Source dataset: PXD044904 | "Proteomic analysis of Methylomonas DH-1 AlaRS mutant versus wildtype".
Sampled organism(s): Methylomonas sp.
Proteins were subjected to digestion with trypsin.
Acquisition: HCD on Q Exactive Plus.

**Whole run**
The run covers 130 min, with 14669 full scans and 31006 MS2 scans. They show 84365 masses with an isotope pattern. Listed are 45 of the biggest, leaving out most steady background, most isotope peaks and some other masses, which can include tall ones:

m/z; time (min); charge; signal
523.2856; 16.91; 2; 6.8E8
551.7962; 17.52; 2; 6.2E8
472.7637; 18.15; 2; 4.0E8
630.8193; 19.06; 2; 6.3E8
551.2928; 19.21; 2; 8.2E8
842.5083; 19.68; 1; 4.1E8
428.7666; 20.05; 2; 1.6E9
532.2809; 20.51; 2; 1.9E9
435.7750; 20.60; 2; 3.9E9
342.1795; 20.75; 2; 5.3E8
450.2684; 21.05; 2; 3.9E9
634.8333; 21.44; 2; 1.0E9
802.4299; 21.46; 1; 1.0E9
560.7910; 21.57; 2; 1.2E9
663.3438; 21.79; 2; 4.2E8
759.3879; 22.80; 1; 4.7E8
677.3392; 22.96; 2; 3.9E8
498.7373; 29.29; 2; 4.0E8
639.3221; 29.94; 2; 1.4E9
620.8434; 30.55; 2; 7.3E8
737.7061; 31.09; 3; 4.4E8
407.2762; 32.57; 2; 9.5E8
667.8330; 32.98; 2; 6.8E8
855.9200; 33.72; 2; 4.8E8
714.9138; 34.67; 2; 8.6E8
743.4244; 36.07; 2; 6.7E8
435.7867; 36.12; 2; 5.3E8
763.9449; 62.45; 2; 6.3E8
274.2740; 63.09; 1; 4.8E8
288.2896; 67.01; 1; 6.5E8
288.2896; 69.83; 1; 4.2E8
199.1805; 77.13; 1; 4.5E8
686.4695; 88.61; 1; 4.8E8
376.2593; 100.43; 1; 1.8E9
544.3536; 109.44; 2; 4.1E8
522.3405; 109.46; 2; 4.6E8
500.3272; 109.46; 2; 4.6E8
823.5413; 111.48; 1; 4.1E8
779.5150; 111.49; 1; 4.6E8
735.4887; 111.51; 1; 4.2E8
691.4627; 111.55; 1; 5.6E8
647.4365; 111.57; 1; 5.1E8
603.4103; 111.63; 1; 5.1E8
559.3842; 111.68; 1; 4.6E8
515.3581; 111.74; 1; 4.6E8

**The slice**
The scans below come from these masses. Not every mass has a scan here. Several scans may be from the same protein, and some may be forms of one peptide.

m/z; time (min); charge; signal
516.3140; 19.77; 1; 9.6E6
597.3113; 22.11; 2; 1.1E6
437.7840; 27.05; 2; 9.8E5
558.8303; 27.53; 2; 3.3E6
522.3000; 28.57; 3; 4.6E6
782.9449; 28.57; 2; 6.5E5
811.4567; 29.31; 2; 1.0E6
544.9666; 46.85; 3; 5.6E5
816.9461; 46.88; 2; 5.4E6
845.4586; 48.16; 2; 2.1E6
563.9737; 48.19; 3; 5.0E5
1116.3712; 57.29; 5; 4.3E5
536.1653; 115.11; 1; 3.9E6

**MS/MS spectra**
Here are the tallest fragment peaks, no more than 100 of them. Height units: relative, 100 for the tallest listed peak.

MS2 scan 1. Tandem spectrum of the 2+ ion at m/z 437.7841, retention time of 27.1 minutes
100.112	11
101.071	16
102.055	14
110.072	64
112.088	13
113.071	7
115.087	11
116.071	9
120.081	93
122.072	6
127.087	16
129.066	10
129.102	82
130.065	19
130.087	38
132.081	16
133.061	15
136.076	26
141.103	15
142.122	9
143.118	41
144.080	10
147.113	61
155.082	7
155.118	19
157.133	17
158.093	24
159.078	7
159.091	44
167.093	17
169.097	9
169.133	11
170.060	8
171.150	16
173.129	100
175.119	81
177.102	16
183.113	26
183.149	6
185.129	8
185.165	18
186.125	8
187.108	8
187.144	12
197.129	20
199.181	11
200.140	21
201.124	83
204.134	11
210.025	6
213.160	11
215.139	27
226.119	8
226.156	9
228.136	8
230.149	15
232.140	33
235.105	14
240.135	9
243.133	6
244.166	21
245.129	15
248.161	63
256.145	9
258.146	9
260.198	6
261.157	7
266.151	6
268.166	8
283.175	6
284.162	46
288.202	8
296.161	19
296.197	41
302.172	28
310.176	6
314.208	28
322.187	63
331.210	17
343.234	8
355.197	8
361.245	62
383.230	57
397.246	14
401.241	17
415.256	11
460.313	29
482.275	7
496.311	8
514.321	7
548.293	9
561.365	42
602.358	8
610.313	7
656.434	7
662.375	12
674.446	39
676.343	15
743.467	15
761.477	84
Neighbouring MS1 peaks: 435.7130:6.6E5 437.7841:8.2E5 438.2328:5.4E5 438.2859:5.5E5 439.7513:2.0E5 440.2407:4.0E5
Annotated peaks:
147.113 → y1+
248.161 → y2+
361.245 → y3+
460.313 → y4+
561.365 → y5+
674.446 → y6+
761.477 → y7+
201.124 → b2+
314.208 → b3+
415.256 → b4+
514.321 → b5+
129.102 → y1-H2O+
130.087 → y1-NH3+
230.149 → y2-H2O+
343.234 → y3-H2O+
656.434 → y6-H2O+
743.467 → y7-H2O+
183.113 → b2-H2O+
296.197 → b3-H2O+
397.246 → b4-H2O+
496.311 → b5-H2O+
173.129 → a2+
284.162 → int SLT-H2O
302.172 → int SLT
401.241 → int SLTV
Peptide: ISLTVLTK
Reliability: very strong
Source protein: Flagellar protein FliL (A1507_19925, A0A177N184, Methylomonas koyamae)

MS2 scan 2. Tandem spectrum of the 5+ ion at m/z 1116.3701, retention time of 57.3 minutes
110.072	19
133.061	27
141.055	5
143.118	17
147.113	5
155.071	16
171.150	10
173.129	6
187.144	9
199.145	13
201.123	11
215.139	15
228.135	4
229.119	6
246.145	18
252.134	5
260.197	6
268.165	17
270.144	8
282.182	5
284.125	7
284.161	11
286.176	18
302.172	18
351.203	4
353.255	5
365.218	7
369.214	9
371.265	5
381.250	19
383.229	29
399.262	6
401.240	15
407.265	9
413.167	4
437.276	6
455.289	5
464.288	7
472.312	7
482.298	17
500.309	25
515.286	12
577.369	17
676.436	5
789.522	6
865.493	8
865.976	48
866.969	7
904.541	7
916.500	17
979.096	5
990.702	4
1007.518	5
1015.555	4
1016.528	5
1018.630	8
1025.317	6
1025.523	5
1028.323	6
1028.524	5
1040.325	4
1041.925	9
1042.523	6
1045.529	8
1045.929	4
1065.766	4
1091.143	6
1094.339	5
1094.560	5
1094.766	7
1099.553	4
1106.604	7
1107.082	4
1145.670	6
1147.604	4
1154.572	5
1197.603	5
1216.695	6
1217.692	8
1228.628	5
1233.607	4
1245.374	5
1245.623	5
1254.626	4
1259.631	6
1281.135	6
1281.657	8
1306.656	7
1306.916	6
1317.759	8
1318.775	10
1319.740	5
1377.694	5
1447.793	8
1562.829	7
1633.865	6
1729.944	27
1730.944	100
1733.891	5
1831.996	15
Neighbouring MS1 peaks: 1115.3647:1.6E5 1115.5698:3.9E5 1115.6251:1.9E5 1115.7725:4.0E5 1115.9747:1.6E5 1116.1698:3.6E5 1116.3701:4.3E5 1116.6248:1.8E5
Annotated peaks: -
Peptide: no reliable match

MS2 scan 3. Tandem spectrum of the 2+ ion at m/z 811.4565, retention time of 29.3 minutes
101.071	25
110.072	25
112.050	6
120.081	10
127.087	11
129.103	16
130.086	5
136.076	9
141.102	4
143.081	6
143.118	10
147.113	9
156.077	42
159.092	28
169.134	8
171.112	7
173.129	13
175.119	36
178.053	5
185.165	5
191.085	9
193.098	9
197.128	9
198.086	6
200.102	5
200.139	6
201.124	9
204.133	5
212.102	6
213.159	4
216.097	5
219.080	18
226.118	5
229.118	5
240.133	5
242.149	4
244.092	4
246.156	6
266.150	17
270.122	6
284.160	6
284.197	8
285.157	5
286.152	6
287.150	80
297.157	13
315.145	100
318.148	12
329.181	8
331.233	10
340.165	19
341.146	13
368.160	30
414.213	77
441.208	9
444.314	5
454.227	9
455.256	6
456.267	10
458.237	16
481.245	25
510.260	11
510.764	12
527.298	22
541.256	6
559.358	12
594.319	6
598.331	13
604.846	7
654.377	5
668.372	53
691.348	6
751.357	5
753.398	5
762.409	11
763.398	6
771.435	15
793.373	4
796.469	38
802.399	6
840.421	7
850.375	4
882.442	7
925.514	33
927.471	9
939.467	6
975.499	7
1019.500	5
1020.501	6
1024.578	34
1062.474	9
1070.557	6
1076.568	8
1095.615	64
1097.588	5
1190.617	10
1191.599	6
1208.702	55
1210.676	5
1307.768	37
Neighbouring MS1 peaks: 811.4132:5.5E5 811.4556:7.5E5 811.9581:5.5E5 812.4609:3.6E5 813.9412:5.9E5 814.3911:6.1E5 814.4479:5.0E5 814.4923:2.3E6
Annotated peaks:
175.119 → y1+
458.237 → y4+
668.372 → y6+
796.469 → y7+
925.514 → y8+
1024.578 → y9+
1095.615 → y10+
1208.702 → y11+
1307.768 → y12+
315.145 → b2+
414.213 → b3+
527.298 → b4+
598.331 → b5+
286.152 → y2-H2O+
441.208 → y4-NH3+
101.071 → a1+
287.150 → a2+
143.118 → int AV-CO
171.112 → int AV
185.165 → int VI-CO
201.124 → int VE-CO
213.159 → int VI
229.118 → int VE
284.197 → int VIA
159.092 → W immonium
Peptide: (+57.02)-AWVIAVEKPLPGER
Reliability: moderate
Source protein: FAD:protein FMN transferase (A1507_02070, A0A177N371, Methylomonas koyamae), if the peptide is right

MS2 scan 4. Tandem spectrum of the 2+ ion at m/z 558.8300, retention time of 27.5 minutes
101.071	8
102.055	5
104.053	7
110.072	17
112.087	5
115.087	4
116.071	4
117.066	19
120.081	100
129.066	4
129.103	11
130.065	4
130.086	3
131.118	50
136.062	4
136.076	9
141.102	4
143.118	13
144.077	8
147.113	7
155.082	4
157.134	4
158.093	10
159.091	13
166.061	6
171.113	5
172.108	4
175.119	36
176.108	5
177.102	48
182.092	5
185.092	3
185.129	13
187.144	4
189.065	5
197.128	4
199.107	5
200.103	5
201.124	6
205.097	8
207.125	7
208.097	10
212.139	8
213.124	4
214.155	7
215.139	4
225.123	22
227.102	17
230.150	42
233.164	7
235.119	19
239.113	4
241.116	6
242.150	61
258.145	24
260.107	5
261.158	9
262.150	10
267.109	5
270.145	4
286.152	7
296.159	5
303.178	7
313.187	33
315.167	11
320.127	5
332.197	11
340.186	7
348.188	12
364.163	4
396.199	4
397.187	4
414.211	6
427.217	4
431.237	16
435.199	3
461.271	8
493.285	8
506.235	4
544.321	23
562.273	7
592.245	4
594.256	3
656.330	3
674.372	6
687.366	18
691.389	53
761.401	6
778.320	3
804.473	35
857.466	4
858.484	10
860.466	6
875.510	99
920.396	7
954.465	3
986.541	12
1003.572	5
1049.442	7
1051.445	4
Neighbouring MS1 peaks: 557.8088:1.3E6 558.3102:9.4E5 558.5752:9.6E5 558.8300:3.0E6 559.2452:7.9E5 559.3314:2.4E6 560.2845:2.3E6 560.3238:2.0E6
Annotated peaks:
175.119 → y1+
303.178 → y2+
431.237 → y3+
544.321 → y4+
691.389 → y5+
804.473 → y6+
875.510 → y7+
1003.572 → y8+
242.150 → b2+
313.187 → b3+
158.093 → y1-NH3+
286.152 → y2-NH3+
414.211 → y3-NH3+
858.484 → y7-NH3+
986.541 → y8-NH3+
225.123 → b2-NH3+
296.159 → b3-NH3+
214.155 → a2+
157.134 → int AL-CO
172.108 → int QA-CO
185.129 → int AL
200.103 → int QA
233.164 → int LF-CO
261.158 → int LF
332.197 → int ALF
101.071 → Q immonium
112.087 → R-NH3 immonium
120.081 → F immonium
Peptide: LQALFIQQR
Reliability: very strong
Source protein: FAD:protein FMN transferase (A1507_02070, A0A177N371, Methylomonas koyamae)

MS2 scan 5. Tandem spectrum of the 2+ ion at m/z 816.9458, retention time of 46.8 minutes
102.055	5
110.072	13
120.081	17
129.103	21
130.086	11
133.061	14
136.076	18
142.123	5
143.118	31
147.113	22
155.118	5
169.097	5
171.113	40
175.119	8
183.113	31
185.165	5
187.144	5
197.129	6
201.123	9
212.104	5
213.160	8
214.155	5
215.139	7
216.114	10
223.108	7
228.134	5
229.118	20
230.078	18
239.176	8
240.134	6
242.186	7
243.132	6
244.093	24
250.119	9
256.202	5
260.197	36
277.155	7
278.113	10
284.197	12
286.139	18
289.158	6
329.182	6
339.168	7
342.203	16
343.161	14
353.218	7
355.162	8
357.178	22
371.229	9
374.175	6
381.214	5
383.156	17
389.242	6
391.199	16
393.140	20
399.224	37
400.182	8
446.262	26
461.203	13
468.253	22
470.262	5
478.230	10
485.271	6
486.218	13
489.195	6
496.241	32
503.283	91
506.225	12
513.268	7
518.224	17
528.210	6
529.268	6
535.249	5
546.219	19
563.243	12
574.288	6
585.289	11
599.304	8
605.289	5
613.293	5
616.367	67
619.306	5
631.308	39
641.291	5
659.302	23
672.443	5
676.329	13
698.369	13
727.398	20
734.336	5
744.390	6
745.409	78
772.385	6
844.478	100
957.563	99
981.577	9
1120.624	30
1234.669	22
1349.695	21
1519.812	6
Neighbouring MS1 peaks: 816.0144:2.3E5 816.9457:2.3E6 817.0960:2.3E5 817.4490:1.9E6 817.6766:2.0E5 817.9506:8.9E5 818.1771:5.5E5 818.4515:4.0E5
Annotated peaks:
147.113 → y1+
260.197 → y2+
389.242 → y3+
446.262 → y4+
503.283 → y5+
616.367 → y6+
745.409 → y7+
844.478 → y8+
957.563 → y9+
1120.624 → y10+
1234.669 → y11+
1349.695 → y12+
1519.812 → y14+
171.113 → b2+
284.197 → b3+
399.224 → b4+
513.268 → b5+
676.329 → b6+
129.103 → y1-H2O+
130.086 → y1-NH3+
242.186 → y2-H2O+
371.229 → y3-H2O+
485.271 → y5-H2O+
727.398 → y7-H2O+
381.214 → b4-H2O+
496.241 → b5-NH3+
659.302 → b6-NH3+
772.385 → b7-NH3+
143.118 → a2+
256.202 → a3+
185.165 → int LV-CO
201.123 → int LD-CO
213.160 → int LV
215.139 → int EI-CO
228.134 → int IGG
229.118 → int LD
230.078 → int DN
243.132 → int EI
244.093 → int GGE
250.119 → int NY-CO
277.155 → int YL
278.113 → int NY
286.139 → int GLD
342.203 → int LVE
343.161 → int LDN
357.178 → int EIGG
391.199 → int NYL
393.140 → int DNY
400.182 → int GLDN
506.225 → int LDNY
102.055 → E immonium
136.076 → Y immonium
Peptide: LGLDNYLVEIGGELK
Reliability: very strong
Source protein: FAD:protein FMN transferase (A1507_02070, A0A177N371, Methylomonas koyamae)

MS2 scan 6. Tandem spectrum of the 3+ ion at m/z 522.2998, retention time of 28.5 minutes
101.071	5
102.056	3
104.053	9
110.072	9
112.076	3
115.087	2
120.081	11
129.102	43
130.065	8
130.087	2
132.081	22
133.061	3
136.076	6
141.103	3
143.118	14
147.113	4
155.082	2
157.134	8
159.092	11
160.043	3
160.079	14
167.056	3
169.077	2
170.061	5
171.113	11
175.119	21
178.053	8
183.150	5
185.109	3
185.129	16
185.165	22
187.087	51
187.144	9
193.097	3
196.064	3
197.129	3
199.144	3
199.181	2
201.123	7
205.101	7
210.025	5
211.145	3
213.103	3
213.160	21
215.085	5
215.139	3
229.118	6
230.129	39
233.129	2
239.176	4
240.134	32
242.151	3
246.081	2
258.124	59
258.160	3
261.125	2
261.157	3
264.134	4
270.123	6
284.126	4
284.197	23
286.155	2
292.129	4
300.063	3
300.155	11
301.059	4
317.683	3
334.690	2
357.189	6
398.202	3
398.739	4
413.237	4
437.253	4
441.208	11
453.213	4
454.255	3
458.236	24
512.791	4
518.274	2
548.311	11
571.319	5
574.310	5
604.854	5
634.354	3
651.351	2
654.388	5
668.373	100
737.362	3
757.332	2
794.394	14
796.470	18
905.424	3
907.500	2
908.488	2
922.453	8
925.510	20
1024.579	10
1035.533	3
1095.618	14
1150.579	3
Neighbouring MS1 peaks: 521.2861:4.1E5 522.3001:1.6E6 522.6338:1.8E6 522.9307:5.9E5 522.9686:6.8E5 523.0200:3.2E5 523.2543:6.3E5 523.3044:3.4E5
Annotated peaks:
175.119 → y1+
458.236 → y4+
571.319 → y5+
668.373 → y6+
334.690 → y6++
796.470 → y7+
398.739 → y7++
925.510 → y8+
1024.579 → y9+
512.791 → y9++
1095.618 → y10+
548.311 → y10++
604.854 → y11++
654.388 → y12++
258.124 → b2+
357.189 → b3+
441.208 → y4-NH3+
651.351 → y6-NH3+
907.500 → y8-H2O+
908.488 → y8-NH3+
454.255 → y8-H2O++
230.129 → a2+
143.118 → int AV-CO
155.082 → int PG
157.134 → int IA-CO
171.113 → int AV
183.150 → int PL-CO
185.129 → int IA
185.165 → int VI-CO
201.123 → int VE-CO
211.145 → int PL
213.160 → int VI
229.118 → int VE
258.160 → int WV-CO
284.126 → int PGE
284.197 → int VIA
286.155 → int WV
300.155 → int AVE
413.237 → int IAVE
102.056 → E immonium
159.092 → W immonium
Peptide: AWVIAVEKPLPGER
Reliability: very strong
Source protein: FAD:protein FMN transferase (A1507_02070, A0A177N371, Methylomonas koyamae)

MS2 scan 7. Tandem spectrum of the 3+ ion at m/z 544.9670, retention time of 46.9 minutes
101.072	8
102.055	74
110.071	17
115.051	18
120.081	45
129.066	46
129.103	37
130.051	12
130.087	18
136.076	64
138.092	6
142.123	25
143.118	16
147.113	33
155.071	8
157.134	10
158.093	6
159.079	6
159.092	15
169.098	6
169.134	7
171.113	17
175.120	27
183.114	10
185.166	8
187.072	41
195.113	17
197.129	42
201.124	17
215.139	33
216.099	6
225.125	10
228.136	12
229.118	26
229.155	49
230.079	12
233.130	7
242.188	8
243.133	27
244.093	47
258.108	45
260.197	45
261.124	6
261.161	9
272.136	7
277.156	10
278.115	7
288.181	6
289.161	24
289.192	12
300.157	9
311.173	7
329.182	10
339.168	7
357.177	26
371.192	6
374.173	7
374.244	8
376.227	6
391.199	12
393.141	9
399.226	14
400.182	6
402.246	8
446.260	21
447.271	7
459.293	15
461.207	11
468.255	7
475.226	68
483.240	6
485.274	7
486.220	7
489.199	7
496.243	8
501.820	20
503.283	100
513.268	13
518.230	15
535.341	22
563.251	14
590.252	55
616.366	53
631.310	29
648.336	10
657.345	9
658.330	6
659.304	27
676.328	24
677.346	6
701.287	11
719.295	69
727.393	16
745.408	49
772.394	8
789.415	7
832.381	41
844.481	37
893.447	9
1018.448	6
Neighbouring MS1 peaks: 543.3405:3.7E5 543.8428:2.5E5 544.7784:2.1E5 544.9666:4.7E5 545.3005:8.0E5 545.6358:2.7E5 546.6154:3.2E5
The same neutral mass as scan 5, at another charge and at about the same time. Shared peaks include that scan's b6+, y1+, y2+, y4+, y5+, y6+, y7+ and y8+.
Annotated peaks:
147.113 → y1+
260.197 → y2+
446.260 → y4+
503.283 → y5+
616.366 → y6+
745.408 → y7+
844.481 → y8+
171.113 → b2+
399.226 → b4+
513.268 → b5+
676.328 → b6+
789.415 → b7+
129.103 → y1-H2O+
130.087 → y1-NH3+
242.188 → y2-H2O+
485.274 → y5-H2O+
727.393 → y7-H2O+
496.243 → b5-NH3+
659.304 → b6-NH3+
772.394 → b7-NH3+
143.118 → a2+
648.336 → a6+
228.136 → int IGG
244.093 → int GGE
300.157 → int EIG
357.177 → int EIGG
391.199 → int NYL
393.141 → int DNY
400.182 → int GLDN
102.055 → E immonium
136.076 → Y immonium
Peptide: LGLDNYLVEIGGELK
Reliability: very strong
Source protein: FAD:protein FMN transferase (A1507_02070, A0A177N371, Methylomonas koyamae)

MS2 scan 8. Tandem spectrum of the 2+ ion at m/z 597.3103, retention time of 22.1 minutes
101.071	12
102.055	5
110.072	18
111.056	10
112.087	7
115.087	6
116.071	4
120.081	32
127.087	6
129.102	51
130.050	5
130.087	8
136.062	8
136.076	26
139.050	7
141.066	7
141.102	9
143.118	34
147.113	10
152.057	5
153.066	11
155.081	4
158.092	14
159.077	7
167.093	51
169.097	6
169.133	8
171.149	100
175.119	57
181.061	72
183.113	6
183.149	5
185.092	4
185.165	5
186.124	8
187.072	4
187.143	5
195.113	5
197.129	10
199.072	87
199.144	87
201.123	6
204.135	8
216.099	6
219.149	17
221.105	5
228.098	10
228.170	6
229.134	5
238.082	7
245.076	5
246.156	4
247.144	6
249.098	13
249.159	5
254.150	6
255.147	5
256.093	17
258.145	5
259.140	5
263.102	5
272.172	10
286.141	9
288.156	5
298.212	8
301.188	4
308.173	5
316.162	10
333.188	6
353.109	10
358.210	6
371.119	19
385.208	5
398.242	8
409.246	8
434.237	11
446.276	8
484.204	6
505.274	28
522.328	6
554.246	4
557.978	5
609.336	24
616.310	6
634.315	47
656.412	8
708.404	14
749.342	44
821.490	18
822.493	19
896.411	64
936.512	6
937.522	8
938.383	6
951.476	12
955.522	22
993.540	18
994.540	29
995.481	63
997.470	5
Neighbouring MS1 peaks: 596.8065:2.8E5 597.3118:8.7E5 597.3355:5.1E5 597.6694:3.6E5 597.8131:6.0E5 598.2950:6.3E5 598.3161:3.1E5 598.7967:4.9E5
Annotated peaks:
175.119 → y1+
434.237 → y4+
505.274 → y5+
634.315 → y6+
749.342 → y7+
896.411 → y8+
995.481 → y9+
199.144 → b2+
298.212 → b3+
158.092 → y1-NH3+
259.140 → y2-NH3+
616.310 → y6-H2O+
171.149 → a2+
102.055 → E immonium
112.087 → R-NH3 immonium
120.081 → F immonium
Peptide: VVVFDEAGTTR
Reliability: very strong
Source protein: GTPase Der (der, A0A177MN73, Methylomonas methanica)

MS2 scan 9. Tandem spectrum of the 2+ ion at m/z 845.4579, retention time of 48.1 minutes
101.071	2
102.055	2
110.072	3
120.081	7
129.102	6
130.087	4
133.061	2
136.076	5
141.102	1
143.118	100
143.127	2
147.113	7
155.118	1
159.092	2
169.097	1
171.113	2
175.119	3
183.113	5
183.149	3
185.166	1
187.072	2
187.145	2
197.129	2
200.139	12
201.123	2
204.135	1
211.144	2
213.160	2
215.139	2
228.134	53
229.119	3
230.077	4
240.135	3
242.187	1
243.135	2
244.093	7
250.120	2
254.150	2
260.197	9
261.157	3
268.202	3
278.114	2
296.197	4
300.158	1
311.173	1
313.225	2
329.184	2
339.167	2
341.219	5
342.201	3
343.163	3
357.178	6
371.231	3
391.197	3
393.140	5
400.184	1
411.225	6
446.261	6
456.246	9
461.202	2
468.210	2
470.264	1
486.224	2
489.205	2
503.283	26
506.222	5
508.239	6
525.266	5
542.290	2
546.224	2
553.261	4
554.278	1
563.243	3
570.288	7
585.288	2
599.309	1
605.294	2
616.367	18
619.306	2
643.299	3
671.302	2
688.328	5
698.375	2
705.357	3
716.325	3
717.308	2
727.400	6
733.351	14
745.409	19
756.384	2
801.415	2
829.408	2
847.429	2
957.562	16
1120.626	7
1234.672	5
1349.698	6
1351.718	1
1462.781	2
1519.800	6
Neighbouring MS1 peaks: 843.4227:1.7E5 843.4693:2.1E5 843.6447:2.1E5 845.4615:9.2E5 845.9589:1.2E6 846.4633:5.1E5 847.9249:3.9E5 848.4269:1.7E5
Relative to scan 7, the neutral mass is about 57.02 Da heavier. Recurring here: that scan's y1+, y2+, y4+, y5+, y6+ and y7+. Moved by the same mass: scan 7's b2+ to 228.134, b4+ to 456.246, b5+ to 570.288, b6+ to 733.351.
Annotated peaks:
147.113 → y1+
260.197 → y2+
446.261 → y4+
503.283 → y5+
616.367 → y6+
745.409 → y7+
957.562 → y9+
1120.626 → y10+
1234.672 → y11+
1349.698 → y12+
1462.781 → y13+
1519.800 → y14+
171.113 → b1+
228.134 → b2+
341.219 → b3+
456.246 → b4+
570.288 → b5+
733.351 → b6+
129.102 → y1-H2O+
130.087 → y1-NH3+
242.187 → y2-H2O+
371.231 → y3-H2O+
727.400 → y7-H2O+
553.261 → b5-NH3+
716.325 → b6-NH3+
829.408 → b7-NH3+
143.118 → a1+
200.139 → a2+
313.225 → a3+
542.290 → a5+
705.357 → a6+
185.166 → int LV-CO
187.072 → int GE
201.123 → int LD-CO
213.160 → int LV
215.139 → int EI-CO
229.119 → int LD
230.077 → int DN
243.135 → int EI
244.093 → int GGE
250.120 → int NY-CO
278.114 → int NY
300.158 → int EIG
342.201 → int LVE
343.163 → int LDN
357.178 → int EIGG
391.197 → int NYL
393.140 → int DNY
400.184 → int GLDN
506.222 → int LDNY
102.055 → E immonium
136.076 → Y immonium
Peptide: (+57.02)-LGLDNYLVEIGGELK
Reliability: strong
Source protein: FAD:protein FMN transferase (A1507_02070, A0A177N371, Methylomonas koyamae)

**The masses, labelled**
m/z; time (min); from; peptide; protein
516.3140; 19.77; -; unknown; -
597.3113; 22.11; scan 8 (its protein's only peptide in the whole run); VVVFDEAGTTR; der (rests on one peptide)
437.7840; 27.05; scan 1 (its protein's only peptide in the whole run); ISLTVLTK; Flagellar protein FliL (A0A177N184) (rests on one peptide)
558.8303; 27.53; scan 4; LQALFIQQR; FAD:protein FMN transferase (A0A177N371)
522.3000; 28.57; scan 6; AWVIAVEKPLPGER; FAD:protein FMN transferase (A0A177N371)
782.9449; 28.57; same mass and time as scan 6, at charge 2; AWVIAVEKPLPGER; FAD:protein FMN transferase (A0A177N371)
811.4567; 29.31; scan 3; (+57.02)-AWVIAVEKPLPGER (uncertain); FAD:protein FMN transferase (A0A177N371), if the peptide is right
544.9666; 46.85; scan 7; LGLDNYLVEIGGELK; FAD:protein FMN transferase (A0A177N371)
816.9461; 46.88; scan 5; LGLDNYLVEIGGELK; FAD:protein FMN transferase (A0A177N371)
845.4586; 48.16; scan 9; (+57.02)-LGLDNYLVEIGGELK; FAD:protein FMN transferase (A0A177N371)
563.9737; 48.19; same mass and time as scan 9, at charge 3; (+57.02)-LGLDNYLVEIGGELK; FAD:protein FMN transferase (A0A177N371)
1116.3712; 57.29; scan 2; unknown; -
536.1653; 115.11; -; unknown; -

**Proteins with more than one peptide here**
- Scans 4, 5, 6, 7 and 9: 3 peptides of FAD:protein FMN transferase (A1507_02070, A0A177N371, Methylomonas koyamae). These scans cover residues 190-204, 214-227 and 313-321 of its 342 residues. Scan 3 may belong here too.